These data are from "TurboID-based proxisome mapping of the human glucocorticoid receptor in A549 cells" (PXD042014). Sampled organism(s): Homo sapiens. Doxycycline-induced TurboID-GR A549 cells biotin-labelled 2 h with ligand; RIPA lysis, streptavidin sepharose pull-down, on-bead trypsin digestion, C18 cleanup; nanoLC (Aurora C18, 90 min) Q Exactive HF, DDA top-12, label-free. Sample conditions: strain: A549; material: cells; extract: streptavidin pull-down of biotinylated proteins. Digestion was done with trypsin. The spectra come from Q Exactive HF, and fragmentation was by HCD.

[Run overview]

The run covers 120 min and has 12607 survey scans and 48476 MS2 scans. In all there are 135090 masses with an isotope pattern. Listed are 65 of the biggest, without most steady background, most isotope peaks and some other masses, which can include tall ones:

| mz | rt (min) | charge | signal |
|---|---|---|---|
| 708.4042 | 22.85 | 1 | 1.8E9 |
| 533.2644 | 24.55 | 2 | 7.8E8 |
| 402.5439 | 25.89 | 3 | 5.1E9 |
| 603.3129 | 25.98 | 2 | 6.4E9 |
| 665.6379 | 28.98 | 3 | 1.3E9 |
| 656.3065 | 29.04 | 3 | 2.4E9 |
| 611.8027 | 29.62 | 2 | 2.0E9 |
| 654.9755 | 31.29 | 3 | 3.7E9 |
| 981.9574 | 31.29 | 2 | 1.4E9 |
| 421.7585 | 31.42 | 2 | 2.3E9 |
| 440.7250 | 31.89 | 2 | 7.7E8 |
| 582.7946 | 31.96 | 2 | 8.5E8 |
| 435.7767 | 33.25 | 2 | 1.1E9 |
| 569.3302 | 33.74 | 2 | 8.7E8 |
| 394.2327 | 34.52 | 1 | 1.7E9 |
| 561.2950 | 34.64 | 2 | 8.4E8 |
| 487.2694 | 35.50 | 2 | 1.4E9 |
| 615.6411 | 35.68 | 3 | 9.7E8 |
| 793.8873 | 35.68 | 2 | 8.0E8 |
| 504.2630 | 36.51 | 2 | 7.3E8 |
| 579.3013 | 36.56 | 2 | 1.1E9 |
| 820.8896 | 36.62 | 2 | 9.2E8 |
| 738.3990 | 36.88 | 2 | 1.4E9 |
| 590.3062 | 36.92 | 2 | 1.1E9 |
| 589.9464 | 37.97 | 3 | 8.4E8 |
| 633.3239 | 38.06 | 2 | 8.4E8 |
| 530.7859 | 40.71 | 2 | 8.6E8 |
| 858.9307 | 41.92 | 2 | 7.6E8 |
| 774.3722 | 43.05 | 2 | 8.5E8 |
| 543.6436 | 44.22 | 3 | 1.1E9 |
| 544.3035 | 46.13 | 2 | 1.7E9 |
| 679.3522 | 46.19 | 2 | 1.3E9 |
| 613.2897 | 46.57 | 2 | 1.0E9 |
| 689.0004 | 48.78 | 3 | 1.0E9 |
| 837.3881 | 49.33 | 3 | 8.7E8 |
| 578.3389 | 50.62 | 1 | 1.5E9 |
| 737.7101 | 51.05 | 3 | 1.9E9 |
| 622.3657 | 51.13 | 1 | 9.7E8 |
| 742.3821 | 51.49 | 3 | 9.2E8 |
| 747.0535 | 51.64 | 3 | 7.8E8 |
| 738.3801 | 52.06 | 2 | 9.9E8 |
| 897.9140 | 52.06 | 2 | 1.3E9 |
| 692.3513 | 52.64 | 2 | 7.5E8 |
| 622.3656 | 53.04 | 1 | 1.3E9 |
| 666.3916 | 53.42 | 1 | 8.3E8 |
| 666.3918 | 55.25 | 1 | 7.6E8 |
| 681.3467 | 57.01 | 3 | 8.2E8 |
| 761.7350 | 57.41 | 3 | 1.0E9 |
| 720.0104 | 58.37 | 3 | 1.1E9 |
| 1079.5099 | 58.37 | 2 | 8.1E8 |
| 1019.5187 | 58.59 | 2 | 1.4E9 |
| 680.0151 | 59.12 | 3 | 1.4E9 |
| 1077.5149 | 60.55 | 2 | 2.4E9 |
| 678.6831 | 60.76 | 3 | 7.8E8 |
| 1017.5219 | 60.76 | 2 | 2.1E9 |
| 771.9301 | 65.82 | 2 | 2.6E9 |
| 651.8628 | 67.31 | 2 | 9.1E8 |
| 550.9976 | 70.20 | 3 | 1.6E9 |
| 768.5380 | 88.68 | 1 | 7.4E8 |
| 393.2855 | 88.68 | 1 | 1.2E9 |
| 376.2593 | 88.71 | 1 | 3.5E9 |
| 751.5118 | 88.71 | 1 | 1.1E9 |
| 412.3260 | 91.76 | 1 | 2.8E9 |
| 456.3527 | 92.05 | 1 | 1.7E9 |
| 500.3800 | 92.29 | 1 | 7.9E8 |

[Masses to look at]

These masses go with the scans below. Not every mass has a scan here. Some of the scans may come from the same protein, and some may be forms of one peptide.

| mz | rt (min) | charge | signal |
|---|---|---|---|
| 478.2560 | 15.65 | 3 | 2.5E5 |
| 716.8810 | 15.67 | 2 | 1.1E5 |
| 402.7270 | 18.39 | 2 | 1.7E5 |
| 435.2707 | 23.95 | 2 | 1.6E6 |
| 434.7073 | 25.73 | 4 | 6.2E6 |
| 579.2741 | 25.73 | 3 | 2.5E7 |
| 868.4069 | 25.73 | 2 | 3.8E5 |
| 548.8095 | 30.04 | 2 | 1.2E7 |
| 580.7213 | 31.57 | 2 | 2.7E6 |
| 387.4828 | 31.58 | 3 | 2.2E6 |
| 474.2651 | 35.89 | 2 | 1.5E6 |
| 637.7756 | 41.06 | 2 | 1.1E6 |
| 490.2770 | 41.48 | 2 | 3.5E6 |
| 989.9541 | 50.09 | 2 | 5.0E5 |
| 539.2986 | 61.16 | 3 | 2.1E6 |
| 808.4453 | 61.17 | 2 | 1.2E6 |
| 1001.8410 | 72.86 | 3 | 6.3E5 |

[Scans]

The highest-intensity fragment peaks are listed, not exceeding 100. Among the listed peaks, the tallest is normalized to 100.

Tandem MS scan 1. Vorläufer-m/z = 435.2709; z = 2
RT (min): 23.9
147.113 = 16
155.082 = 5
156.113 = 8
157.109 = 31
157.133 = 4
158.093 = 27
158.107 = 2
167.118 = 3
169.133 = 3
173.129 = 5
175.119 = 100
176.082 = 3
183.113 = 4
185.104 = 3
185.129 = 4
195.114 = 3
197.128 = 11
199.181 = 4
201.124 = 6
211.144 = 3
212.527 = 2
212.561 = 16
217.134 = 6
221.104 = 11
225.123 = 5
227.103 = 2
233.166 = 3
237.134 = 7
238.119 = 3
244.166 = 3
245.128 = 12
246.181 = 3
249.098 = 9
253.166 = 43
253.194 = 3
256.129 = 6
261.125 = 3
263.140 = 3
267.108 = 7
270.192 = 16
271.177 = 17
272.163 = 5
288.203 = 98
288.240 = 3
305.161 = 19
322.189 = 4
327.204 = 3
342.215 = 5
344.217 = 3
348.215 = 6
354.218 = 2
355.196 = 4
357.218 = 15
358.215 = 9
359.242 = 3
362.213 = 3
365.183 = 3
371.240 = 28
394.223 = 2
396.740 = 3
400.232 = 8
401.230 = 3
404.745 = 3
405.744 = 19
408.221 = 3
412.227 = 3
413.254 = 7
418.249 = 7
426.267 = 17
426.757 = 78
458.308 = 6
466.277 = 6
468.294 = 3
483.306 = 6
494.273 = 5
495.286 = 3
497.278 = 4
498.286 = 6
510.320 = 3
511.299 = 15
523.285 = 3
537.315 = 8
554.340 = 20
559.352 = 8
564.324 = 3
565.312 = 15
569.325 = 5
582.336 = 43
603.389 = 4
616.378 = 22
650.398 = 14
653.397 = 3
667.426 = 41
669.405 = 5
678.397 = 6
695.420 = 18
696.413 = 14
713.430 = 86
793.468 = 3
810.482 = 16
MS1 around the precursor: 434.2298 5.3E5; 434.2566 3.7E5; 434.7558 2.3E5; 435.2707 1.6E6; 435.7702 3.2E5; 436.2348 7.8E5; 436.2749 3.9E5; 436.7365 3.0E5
Best candidate: RLSLQPR
Posterior probability: 0.45
Annotation: 157.109 y_1-H2O+ | 158.093 y_1-NH3+ | 173.129 LS-CO internal | 175.119 y_1+ | 183.113 LS-H2O internal | 201.124 LS internal | 253.166 b_2-NH3+ | 270.192 b_2+ | 348.215 b_6++ | 357.218 b_3+ | 400.232 y_3+ | 426.267 p-H2O++ | 426.757 p-NH3++ | 582.336 y_5-H2O+ | 667.426 a_6+ | 678.397 b_6-NH3+ | 695.420 b_6+ | 696.413 y_6-NH3+ | 713.430 y_6+

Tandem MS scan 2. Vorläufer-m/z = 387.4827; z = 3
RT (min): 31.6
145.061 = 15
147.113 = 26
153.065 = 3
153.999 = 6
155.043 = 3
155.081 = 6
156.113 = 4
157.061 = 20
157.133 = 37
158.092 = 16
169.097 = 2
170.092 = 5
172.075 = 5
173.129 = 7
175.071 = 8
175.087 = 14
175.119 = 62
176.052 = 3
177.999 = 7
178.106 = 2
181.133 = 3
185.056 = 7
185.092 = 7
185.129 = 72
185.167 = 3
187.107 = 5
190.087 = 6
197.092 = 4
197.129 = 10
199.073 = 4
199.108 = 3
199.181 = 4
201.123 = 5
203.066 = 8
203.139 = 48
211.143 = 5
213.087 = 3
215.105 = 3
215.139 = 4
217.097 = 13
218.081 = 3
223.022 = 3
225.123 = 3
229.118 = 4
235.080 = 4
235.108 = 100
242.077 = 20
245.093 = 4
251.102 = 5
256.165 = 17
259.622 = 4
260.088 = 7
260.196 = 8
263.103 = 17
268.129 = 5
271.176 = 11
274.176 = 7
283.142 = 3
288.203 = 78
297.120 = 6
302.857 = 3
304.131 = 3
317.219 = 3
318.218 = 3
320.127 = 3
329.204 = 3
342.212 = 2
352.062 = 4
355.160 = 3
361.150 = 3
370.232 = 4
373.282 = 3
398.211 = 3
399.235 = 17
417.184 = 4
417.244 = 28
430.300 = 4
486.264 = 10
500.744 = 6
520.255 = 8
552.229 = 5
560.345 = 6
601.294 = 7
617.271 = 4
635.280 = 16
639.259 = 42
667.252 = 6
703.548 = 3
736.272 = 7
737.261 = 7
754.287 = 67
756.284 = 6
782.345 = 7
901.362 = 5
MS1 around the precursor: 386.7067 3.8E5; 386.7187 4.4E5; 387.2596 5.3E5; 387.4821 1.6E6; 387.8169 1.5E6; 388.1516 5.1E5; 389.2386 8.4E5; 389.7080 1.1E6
Best candidate: GSDFDC[+119.0041]ELR
Posterior probability: 0.90
Annotation: 145.061 b_2+ | 158.092 y_1-NH3+ | 175.119 y_1+ | 242.077 b_3-H2O+ | 260.088 b_3+ | 271.176 y_2-NH3+ | 288.203 y_2+ | 399.235 y_3-H2O+ | 417.244 y_3+ | 639.259 y_4+ | 736.272 y_5-H2O+ | 737.261 y_5-NH3+ | 754.287 y_5+ | 901.362 y_6+

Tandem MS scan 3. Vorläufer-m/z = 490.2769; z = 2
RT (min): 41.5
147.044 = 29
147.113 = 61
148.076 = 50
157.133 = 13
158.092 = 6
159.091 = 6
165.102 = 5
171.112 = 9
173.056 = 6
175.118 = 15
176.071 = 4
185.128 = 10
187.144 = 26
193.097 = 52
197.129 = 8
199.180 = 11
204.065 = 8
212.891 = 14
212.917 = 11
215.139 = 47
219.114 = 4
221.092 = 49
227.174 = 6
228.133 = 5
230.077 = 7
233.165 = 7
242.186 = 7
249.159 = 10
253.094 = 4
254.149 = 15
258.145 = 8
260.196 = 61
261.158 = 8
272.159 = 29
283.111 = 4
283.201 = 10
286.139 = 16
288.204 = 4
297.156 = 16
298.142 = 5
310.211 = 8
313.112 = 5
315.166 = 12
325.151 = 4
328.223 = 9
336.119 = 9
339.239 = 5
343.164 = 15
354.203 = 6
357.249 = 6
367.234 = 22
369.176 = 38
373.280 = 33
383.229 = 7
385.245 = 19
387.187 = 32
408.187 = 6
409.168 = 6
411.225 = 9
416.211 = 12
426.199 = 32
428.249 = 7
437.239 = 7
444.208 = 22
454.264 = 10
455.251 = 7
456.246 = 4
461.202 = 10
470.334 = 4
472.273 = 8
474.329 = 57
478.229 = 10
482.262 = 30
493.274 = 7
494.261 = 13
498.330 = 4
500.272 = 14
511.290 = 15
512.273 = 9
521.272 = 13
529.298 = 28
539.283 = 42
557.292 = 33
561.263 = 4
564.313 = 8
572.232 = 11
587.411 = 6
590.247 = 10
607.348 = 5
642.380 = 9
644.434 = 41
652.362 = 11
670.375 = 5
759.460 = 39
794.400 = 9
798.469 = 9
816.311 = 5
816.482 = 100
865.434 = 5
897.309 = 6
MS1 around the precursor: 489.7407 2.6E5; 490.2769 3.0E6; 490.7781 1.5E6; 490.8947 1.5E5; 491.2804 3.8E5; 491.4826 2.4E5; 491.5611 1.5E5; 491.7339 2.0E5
Best candidate: EKELGIYK
Posterior probability: 0.45
Other contenders: EKELGLYK - 0.45
I/L variants: identical fragment masses.
Annotation (first sequence): 147.113 y_1+ | 258.145 b_2+ | 369.176 b_3-H2O+ | 387.187 b_3+ | 472.273 a_4+ | 482.262 b_4-H2O+ | 500.272 b_4+ | 529.298 a_5+ | 539.283 b_5-H2O+ | 557.292 b_5+ | 642.380 a_6+ | 652.362 b_6-H2O+ | 670.375 b_6+

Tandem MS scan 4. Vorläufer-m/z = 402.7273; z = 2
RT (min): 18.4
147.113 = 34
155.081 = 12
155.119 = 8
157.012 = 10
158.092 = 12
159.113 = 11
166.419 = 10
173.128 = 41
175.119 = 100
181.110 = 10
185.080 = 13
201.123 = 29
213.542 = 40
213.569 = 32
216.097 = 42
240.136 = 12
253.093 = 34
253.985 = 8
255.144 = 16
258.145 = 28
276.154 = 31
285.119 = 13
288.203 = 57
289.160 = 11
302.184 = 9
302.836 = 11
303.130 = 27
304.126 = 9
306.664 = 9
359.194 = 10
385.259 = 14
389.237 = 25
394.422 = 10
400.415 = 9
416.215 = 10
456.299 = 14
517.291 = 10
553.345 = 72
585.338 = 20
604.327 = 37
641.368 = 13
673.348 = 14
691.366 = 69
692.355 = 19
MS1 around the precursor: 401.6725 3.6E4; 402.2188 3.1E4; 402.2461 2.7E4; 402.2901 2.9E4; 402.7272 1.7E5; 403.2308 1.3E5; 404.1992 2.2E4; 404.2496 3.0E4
Best candidate: LSSQIEK
Posterior probability: 0.99
Annotation: 147.113 y_1+ | 173.128 a_2+ | 201.123 b_2+ | 258.145 y_2-H2O+ | 276.154 y_2+ | 285.119 SSQ-H2O internal | 303.130 SSQ internal | 389.237 y_3+ | 416.215 b_4+ | 517.291 y_4+ | 604.327 y_5+ | 673.348 y_6-H2O+ | 691.366 y_6+

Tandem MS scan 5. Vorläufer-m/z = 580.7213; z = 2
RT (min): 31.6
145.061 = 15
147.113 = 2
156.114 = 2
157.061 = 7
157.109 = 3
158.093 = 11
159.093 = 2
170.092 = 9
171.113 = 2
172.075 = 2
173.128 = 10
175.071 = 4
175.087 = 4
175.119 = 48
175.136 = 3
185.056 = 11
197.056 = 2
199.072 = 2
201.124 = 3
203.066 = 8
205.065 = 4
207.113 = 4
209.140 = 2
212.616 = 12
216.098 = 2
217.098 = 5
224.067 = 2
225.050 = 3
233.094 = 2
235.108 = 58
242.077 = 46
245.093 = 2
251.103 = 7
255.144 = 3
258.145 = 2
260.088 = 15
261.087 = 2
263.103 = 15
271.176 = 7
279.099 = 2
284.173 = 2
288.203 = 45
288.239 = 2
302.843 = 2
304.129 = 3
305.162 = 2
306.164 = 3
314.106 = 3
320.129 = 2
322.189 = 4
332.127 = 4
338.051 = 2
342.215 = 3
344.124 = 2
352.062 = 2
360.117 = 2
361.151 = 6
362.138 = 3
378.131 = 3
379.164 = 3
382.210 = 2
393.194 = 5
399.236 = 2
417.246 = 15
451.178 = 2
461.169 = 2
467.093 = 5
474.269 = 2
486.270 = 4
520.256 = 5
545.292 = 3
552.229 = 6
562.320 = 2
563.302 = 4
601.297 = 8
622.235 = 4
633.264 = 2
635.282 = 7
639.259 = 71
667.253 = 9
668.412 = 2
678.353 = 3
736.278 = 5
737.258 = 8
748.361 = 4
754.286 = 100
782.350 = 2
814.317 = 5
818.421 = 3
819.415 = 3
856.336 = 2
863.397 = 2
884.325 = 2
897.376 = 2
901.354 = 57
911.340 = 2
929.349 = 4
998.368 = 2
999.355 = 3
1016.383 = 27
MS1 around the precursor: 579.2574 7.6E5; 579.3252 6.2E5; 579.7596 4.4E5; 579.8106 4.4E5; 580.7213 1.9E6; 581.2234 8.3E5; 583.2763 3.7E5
Same neutral mass as scan 2, in a different charge state and at about the same time. The peaks in common include that scan's b_2+, b_3+, y_1+, y_2+, y_3+, y_4+, y_5+ and y_6+.
Best candidate: GSDFDC[+119.0041]ELR
Posterior probability: 0.90
Annotation: 145.061 b_2+ | 157.109 y_1-H2O+ | 158.093 y_1-NH3+ | 175.071 SD-CO internal | 175.119 y_1+ | 185.056 SD-H2O internal | 203.066 SD internal | 235.108 DF-CO internal | 242.077 b_3-H2O+ | 260.088 b_3+ | 263.103 DF internal | 271.176 y_2-NH3+ | 288.203 y_2+ | 352.062 C[+119.0041]E internal | 378.131 DFD internal | 399.236 y_3-H2O+ | 417.246 y_3+ | 451.178 y_6++ | 467.093 DC[+119.0041]E internal | 622.235 y_4-NH3+ | 639.259 y_4+ | 736.278 y_5-H2O+ | 737.258 y_5-NH3+ | 754.286 y_5+ | 884.325 y_6-NH3+ | 901.354 y_6+ | 998.368 y_7-H2O+ | 999.355 y_7-NH3+ | 1016.383 y_7+

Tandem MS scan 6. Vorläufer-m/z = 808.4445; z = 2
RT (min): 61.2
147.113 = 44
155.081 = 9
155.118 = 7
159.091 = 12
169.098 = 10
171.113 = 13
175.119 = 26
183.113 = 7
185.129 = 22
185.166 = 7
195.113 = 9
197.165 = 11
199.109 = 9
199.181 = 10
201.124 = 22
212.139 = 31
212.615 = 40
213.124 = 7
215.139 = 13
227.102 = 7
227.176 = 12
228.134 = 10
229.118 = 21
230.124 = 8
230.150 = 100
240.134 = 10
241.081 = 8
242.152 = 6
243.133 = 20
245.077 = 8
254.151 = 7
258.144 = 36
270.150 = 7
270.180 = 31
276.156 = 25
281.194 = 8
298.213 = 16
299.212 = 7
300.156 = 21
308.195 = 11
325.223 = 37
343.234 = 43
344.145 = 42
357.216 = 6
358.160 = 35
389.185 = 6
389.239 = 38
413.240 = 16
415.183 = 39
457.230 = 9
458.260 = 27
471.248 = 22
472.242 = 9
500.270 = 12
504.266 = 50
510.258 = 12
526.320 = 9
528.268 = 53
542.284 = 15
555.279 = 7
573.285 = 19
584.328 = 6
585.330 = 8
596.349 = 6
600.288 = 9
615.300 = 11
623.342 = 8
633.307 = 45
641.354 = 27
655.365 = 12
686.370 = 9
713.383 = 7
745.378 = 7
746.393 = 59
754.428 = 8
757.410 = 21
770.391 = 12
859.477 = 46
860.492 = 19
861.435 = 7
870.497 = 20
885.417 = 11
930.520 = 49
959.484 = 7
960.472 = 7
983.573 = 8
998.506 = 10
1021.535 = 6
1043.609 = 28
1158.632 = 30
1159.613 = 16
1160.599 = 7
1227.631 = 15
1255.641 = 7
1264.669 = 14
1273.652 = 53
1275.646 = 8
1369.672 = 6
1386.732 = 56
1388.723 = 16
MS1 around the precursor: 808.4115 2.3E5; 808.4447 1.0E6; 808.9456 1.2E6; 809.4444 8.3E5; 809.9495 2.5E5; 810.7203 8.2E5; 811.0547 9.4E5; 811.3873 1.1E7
Best candidate: TKLDDLALLEDLEK
Posterior probability: 0.99
Annotation: 147.113 y_1+ | 185.129 LA internal | 199.181 LL-CO internal | 201.124 LD-CO internal | 212.139 b_2-H2O+ | 213.124 b_2-NH3+ | 215.139 LE-CO internal | 227.176 LL internal | 229.118 LD internal | 230.124 LD internal isotope | 230.150 b_2+ | 243.133 LE internal | 245.077 ED internal | 258.144 y_2-H2O+ | 276.156 y_2+ | 298.213 LAL internal | 300.156 DLA internal | 325.223 b_3-H2O+ | 343.234 b_3+ | 344.145 LDD internal | 357.216 KLD internal | 358.160 LED internal | 389.239 y_3+ | 413.240 DLAL internal | 415.183 DDLA internal | 457.230 LDDL internal | 458.260 b_4+ | 471.248 LLED internal | 472.242 KLDD internal | 504.266 y_4+ | 555.279 b_5-H2O+ | 573.285 b_5+ | 615.300 y_5-H2O+ | 633.307 y_5+ | 686.370 b_6+ | 746.393 y_6+ | 757.410 b_7+ | 859.477 y_7+ | 870.497 b_8+ | 930.520 y_8+ | 983.573 b_9+ | 1043.609 y_9+ | 1158.632 y_10+ | 1227.631 b_11+ | 1255.641 y_11-H2O+ | 1273.652 y_11+ | 1386.732 y_12+

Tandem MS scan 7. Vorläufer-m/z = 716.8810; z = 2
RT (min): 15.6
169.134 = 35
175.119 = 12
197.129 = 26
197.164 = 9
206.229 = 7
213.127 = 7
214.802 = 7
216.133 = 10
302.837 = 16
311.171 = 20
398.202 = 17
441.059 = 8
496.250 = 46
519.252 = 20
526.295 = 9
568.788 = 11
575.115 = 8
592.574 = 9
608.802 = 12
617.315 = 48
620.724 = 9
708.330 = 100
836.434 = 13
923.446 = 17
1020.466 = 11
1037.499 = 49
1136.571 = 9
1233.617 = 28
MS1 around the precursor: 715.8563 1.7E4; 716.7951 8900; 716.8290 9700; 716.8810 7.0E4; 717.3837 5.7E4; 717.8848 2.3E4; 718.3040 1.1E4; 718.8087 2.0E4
Best candidate: AKPVNSKPDSAYR
Posterior probability: 0.99
Annotation: 169.134 PV-CO internal | 175.119 y_1+ | 197.129 PV internal | 216.133 SK internal | 311.171 PVN internal | 398.202 PVNS internal | 496.250 y_4+ | 519.252 y_9++ | 526.295 PVNSK internal | 568.788 y_10++ | 608.802 y_11-NH3++ | 617.315 y_11++ | 708.330 y_6+ | 836.434 y_7+ | 923.446 y_8+ | 1020.466 y_9-NH3+ | 1037.499 y_9+ | 1136.571 y_10+ | 1233.617 y_11+

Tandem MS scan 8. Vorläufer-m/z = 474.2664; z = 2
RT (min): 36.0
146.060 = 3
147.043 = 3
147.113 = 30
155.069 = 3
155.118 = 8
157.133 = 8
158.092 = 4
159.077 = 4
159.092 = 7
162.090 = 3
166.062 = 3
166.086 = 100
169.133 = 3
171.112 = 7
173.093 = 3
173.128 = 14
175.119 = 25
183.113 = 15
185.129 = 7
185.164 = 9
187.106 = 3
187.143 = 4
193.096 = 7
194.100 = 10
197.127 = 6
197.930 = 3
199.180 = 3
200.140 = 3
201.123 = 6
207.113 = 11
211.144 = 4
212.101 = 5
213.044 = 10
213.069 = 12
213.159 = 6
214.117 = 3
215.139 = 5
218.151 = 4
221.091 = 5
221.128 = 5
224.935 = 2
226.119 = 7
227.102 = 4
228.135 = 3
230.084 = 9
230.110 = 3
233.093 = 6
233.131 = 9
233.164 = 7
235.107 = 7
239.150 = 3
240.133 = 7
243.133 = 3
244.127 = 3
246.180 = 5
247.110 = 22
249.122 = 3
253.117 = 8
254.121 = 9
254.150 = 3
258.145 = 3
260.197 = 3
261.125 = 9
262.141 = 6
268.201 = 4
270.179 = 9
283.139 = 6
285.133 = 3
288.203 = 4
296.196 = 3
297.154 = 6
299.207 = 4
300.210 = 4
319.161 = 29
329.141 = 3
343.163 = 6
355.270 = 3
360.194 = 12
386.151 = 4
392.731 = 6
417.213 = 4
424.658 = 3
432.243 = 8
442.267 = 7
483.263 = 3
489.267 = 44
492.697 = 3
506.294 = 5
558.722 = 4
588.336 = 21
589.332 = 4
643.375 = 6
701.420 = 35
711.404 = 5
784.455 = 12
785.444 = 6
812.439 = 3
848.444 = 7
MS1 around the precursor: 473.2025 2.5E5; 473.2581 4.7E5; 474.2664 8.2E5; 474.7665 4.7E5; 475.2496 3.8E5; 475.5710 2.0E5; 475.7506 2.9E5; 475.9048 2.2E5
Best candidate: VM[+15.9949]LVGIGDK
Posterior probability: 0.99
Annotation: 147.113 y_1+ | 183.113 b_2-CH4SO+ | 228.135 GIG internal | 244.127 y_2-H2O+ | 247.110 b_2+ | 262.141 y_2+ | 270.179 LVG internal | 296.196 b_3-CH4SO+ | 319.161 y_3+ | 343.163 GIGD internal | 360.194 b_3+ | 417.213 M[+15.9949]LVG internal | 432.243 y_4+ | 442.267 p-CH4SO++ | 489.267 y_5+ | 588.336 y_6+ | 701.420 y_7+ | 784.455 y_8-CH4SO+ | 848.444 y_8+

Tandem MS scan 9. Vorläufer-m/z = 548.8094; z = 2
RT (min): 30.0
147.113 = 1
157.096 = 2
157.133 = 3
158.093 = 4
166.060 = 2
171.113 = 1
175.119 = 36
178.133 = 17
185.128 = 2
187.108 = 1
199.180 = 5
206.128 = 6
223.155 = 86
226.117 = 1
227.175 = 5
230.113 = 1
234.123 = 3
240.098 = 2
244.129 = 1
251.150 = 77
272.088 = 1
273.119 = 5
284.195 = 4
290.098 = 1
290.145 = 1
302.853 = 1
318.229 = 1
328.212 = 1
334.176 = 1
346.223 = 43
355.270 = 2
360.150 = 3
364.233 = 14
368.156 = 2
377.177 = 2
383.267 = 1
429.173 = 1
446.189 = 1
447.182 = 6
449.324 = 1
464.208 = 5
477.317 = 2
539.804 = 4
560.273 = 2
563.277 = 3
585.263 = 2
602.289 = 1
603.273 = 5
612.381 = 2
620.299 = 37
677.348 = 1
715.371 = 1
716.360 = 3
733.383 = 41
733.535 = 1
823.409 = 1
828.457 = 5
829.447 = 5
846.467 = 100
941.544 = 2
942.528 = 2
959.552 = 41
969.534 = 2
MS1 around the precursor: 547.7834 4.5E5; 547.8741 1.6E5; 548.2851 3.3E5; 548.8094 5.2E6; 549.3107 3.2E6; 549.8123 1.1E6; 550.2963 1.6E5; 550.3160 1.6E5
Best candidate: HLLIGVSSDR
Posterior probability: 0.99
Annotation: 157.096 GV internal | 158.093 y_1-NH3+ | 171.113 IG internal | 175.119 y_1+ | 187.108 VS internal | 199.180 LL-CO internal | 223.155 a_2+ | 226.117 GVS-H2O internal | 227.175 LL internal | 244.129 GVS internal | 251.150 b_2+ | 272.088 SSD-H2O internal | 273.119 y_2-NH3+ | 284.195 LIG internal | 290.098 SSD internal | 290.145 y_2+ | 346.223 b_3-H2O+ | 360.150 y_3-NH3+ | 364.233 b_3+ | 377.177 y_3+ | 383.267 LIGV internal | 447.182 y_4-NH3+ | 449.324 a_4+ | 464.208 y_4+ | 477.317 b_4+ | 539.804 p-H2O++ | 563.277 y_5+ | 602.289 y_6-H2O+ | 603.273 y_6-NH3+ | 620.299 y_6+ | 715.371 y_7-H2O+ | 716.360 y_7-NH3+ | 733.383 y_7+ | 828.457 y_8-H2O+ | 829.447 y_8-NH3+ | 846.467 y_8+ | 941.544 y_9-H2O+ | 942.528 y_9-NH3+ | 959.552 y_9+

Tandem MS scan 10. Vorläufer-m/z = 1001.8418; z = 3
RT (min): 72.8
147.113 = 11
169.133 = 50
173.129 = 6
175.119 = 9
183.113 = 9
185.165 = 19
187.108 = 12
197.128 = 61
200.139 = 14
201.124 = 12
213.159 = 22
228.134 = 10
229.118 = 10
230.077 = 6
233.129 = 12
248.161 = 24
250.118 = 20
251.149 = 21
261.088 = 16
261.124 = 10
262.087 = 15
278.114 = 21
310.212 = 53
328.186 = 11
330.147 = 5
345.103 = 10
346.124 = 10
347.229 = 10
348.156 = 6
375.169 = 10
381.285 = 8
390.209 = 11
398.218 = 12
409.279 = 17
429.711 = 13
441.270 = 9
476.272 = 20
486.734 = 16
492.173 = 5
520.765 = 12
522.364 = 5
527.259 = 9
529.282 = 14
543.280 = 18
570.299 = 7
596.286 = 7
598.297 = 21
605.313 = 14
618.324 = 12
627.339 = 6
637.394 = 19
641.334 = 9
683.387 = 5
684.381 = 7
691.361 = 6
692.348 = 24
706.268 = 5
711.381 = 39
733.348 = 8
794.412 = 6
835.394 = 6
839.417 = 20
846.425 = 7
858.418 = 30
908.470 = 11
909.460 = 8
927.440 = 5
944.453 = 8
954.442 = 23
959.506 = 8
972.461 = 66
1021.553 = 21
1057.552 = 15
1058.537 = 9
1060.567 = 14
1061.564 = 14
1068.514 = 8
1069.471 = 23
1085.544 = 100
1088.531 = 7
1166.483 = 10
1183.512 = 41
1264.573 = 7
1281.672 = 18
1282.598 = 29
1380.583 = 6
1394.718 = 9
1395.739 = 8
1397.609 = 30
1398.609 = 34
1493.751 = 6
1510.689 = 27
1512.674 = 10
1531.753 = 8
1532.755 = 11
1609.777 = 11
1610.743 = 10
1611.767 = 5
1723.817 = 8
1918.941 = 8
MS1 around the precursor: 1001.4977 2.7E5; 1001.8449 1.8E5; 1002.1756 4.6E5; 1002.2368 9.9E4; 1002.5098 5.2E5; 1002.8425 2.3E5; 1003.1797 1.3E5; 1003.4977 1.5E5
Best candidate: LHFEALM[+15.9949]NIPVLVLDVNDDFSEEVTK
Posterior probability: 0.99
Annotation: 147.113 y_1+ | 169.133 PV-CO internal | 173.129 VT-CO internal | 183.113 VT-H2O internal | 185.165 VL-CO internal | 197.128 PV internal | 200.139 NI-CO internal | 201.124 VT internal | 213.159 VL internal | 228.134 NI internal | 229.118 LD internal | 230.077 ND internal | 248.161 y_2+ | 251.149 b_2+ | 261.124 LM[+15.9949] internal | 262.087 M[+15.9949]N internal | 310.212 IPV internal | 328.186 VLD internal | 330.147 FEA-H2O internal | 345.103 NDD internal | 346.124 SEE internal | 347.229 y_3+ | 348.156 FEA internal | 375.169 LM[+15.9949]N internal | 398.218 b_3+ | 409.279 PVLV internal | 429.711 b_7++ | 441.270 LVLD internal | 476.272 y_4+ | 486.734 b_8++ | 492.173 NDDF internal | 522.364 PVLVL internal | 527.259 b_4+ | 543.280 b_9++ | 570.299 a_5+ | 598.297 b_5+ | 605.313 y_5+ | 637.394 PVLVLD internal | 641.334 b_11++ | 683.387 a_6+ | 692.348 y_6+ | 711.381 b_6+ | 839.417 y_7+ | 858.418 b_7+ | 954.442 y_8+ | 959.506 b_17-NH3++ | 972.461 b_8+ | 1021.553 b_9-CH4SO+ | 1057.552 a_9+ | 1068.514 b_9-NH3+ | 1069.471 y_9+ | 1085.544 b_9+ | 1166.483 y_10-NH3+ | 1183.512 y_10+ | 1264.573 y_11-H2O+ | 1281.672 b_11+ | 1380.583 y_12-NH3+ | 1397.609 y_12+ | 1398.609 y_12+ isotope | 1510.689 y_13+

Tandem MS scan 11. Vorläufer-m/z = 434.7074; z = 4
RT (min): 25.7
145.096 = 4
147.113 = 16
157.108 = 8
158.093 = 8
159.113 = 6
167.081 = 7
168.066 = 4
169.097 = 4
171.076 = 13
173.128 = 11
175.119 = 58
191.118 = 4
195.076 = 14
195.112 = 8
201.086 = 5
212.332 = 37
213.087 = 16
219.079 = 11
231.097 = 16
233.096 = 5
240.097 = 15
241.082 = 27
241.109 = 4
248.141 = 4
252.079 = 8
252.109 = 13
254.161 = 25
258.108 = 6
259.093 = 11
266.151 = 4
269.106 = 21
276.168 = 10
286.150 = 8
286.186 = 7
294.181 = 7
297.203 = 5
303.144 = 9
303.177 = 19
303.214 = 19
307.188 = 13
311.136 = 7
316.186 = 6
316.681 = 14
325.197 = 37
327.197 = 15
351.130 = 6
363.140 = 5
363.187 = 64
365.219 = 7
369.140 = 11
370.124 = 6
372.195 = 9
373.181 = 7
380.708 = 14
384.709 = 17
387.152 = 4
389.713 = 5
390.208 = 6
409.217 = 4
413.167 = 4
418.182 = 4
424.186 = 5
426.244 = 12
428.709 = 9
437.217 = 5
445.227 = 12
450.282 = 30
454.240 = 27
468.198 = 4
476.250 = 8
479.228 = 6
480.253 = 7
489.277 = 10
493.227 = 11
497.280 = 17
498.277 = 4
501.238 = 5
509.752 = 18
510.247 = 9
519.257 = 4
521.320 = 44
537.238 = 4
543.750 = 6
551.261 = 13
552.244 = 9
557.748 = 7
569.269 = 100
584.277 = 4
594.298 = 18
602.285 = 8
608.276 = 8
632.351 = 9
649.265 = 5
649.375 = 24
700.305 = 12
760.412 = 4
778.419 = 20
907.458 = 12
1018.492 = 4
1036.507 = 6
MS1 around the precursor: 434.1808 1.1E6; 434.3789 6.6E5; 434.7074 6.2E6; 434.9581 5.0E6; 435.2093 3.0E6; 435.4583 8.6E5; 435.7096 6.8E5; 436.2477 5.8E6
Best candidate: RPAEDMEEEQAFKR
Posterior probability: 0.99
Annotation: 157.108 y_1-H2O+ | 158.093 y_1-NH3+ | 169.097 PA internal | 175.119 y_1+ | 201.086 AE internal | 231.097 EE-CO internal | 240.097 EQ-H2O internal | 241.082 EE-H2O internal | 254.161 b_2+ | 258.108 EQ internal | 259.093 EE internal | 276.168 FK internal | 286.186 y_2-NH3+ | 297.203 a_3+ | 303.214 y_2+ | 307.188 b_3-H2O+ | 316.681 y_5-NH3++ | 325.197 b_3+ | 369.140 EEQ-H2O internal | 380.708 y_6-H2O++ | 387.152 EEQ internal | 389.713 y_6++ | 413.167 PAED internal | 426.244 a_4+ | 437.217 b_4-NH3+ | 445.227 y_7-H2O++ | 450.282 y_3+ | 454.240 b_4+ | 509.752 y_8-H2O++ | 510.247 y_8-NH3++ | 521.320 y_4+ | 551.261 b_5-H2O+ | 552.244 b_5-NH3+ | 569.269 b_5+ | 584.277 y_9++ | 632.351 y_5-NH3+ | 649.375 y_5+ | 700.305 b_6+ | 760.412 y_6-H2O+ | 778.419 y_6+ | 907.458 y_7+ | 1018.492 y_8-H2O+ | 1036.507 y_8+

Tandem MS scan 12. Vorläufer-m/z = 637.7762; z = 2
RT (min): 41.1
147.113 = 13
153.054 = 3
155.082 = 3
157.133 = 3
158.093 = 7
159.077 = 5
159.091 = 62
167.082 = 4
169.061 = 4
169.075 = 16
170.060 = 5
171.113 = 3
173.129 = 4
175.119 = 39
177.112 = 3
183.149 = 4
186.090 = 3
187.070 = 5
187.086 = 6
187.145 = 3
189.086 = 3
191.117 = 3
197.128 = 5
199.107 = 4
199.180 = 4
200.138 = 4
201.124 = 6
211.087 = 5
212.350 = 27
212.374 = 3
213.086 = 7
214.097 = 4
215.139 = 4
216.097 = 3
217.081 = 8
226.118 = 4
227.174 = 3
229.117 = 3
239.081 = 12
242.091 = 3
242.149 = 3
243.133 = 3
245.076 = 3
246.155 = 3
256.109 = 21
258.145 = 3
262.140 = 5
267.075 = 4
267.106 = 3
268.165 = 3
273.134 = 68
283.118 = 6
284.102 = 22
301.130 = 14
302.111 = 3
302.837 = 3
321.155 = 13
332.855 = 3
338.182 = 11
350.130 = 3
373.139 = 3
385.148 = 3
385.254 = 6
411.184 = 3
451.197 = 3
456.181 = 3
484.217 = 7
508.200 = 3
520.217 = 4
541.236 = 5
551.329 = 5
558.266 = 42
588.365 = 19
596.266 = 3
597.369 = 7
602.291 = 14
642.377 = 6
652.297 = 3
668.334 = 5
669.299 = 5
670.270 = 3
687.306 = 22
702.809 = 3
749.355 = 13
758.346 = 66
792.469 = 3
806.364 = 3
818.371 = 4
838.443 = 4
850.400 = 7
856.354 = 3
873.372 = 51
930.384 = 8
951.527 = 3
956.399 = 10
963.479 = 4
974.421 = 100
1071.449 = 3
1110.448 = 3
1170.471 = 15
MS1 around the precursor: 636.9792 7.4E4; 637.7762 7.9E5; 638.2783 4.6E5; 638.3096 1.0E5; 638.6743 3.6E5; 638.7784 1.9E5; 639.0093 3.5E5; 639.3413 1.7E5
Best candidate: NWTDAEGYYR
Posterior probability: 0.99
Annotation: 158.093 y_1-NH3+ | 159.077 DA-CO internal | 159.091 imm. W | 175.119 y_1+ | 187.070 DA internal | 189.086 TD-CO internal | 217.081 TD internal | 273.134 a_2+ | 283.118 b_2-H2O+ | 284.102 b_2-NH3+ | 301.130 b_2+ | 321.155 y_2-NH3+ | 338.182 y_2+ | 385.148 b_3-NH3+ | 484.217 y_3-NH3+ | 541.236 y_4-NH3+ | 558.266 y_4+ | 669.299 y_5-H2O+ | 687.306 y_5+ | 758.346 y_6+ | 856.354 y_7-NH3+ | 873.372 y_7+ | 974.421 y_8+

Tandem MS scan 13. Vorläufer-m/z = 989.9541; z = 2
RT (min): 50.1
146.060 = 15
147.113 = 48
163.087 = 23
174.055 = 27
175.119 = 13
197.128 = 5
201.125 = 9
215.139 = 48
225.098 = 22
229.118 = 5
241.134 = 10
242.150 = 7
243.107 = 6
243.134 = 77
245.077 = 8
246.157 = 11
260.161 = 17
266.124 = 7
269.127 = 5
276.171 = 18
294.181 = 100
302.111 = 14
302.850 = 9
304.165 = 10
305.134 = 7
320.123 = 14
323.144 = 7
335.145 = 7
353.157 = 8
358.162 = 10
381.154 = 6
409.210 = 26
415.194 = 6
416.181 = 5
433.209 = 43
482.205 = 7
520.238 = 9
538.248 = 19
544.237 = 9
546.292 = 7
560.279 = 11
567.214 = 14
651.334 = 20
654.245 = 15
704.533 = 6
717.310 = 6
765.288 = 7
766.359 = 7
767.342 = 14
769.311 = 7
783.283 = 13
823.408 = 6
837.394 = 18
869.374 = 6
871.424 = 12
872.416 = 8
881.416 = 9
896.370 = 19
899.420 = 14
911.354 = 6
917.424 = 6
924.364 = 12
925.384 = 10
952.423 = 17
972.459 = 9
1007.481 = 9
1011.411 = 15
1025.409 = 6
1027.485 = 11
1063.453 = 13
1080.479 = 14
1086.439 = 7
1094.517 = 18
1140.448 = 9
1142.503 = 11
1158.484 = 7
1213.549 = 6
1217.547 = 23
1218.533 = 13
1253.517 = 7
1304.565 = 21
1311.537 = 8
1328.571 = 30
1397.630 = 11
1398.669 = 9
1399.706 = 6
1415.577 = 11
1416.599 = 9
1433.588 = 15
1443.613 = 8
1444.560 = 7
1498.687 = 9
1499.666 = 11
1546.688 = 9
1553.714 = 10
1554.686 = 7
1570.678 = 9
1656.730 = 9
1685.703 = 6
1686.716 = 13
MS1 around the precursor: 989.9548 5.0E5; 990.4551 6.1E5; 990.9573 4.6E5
Best candidate: IEW[+3.9949]LESHQDADIEDFK
Posterior probability: 0.90
Annotation: 147.113 y_1+ | 201.125 DI-CO internal | 215.139 a_2+ | 225.098 SH internal | 229.118 DI internal | 243.134 b_2+ | 245.077 ED internal | 266.124 HQ internal | 276.171 y_2-H2O+ | 294.181 y_2+ | 302.111 EW[+3.9949]-H2O internal | 304.165 W[+3.9949]L internal | 320.123 EW[+3.9949] internal | 335.145 SHQ-H2O internal | 353.157 SHQ internal | 358.162 DIE internal | 409.210 y_3+ | 415.194 b_3-H2O+ | 433.209 b_3+ | 520.238 y_4-H2O+ | 538.248 y_4+ | 546.292 b_4+ | 651.334 y_5+ | 717.310 y_12++ | 766.359 y_6+ | 837.394 y_7+ | 871.424 a_7+ | 881.416 b_7-H2O+ | 899.420 b_7+ | 952.423 y_8+ | 1027.485 b_8+ | 1063.453 y_9-NH3+ | 1080.479 y_9+ | 1142.503 b_9+ | 1213.549 b_10+ | 1217.547 y_10+ | 1304.565 y_11+ | 1311.537 b_11-NH3+ | 1328.571 b_11+ | 1416.599 y_12-NH3+ | 1546.688 y_13+ | 1570.678 b_13+ | 1685.703 b_14+

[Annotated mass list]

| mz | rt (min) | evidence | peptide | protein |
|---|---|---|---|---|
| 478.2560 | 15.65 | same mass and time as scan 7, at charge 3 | AKPVNSKPDSAYR | ACSL3 |
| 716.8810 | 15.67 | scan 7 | AKPVNSKPDSAYR | ACSL3 |
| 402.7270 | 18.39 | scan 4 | LSSQIEK | TPR |
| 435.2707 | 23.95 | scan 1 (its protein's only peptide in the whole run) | RLSLQPR (only a guess) | PLEKHA6, if the peptide is right (rests on one peptide) |
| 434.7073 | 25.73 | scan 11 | RPAEDMEEEQAFKR | HNRNPK |
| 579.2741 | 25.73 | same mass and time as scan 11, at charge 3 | RPAEDMEEEQAFKR | HNRNPK |
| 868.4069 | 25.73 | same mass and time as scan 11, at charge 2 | RPAEDMEEEQAFKR | HNRNPK |
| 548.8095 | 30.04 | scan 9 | HLLIGVSSDR | ATP5F1C |
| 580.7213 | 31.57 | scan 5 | GSDFDC[+119.0041]ELR | HNRNPK |
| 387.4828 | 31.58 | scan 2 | GSDFDC[+119.0041]ELR | HNRNPK |
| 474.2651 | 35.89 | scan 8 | VM[+15.9949]LVGIGDK | ATP5F1C |
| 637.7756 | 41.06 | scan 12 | NWTDAEGYYR | PRP4K |
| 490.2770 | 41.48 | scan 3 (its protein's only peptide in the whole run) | EKELGIYK (I or L uncertain) | KDM5C (or a close relative) (rests on one peptide) |
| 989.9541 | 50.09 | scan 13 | IEW[+3.9949]LESHQDADIEDFK | HSPA5 |
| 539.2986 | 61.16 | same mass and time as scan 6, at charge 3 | TKLDDLALLEDLEK | PRP4K |
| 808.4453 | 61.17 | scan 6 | TKLDDLALLEDLEK | PRP4K |
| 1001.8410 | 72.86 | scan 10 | LHFEALM[+15.9949]NIPVLVLDVNDDFSEEVTK | DGUOK |

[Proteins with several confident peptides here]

- Scans 2, 5 and 11: 2 peptides of Heterogeneous nuclear ribonucleoprotein K (HNRNPK, P61978). These scans cover residues 22-35 and 140-148 of its 463 residues.
- Scans 6 and 12: 2 peptides of Serine/threonine-protein kinase PRP4 homolog (PRP4K, Q13523). These scans cover residues 98-111 and 667-676 of its 1007 residues.
- Scans 8 and 9: 2 peptides of ATP synthase F(1) complex subunit gamma, mitochondrial (ATP5F1C, P36542). These scans cover residues 91-100 and 128-136 of its 298 residues.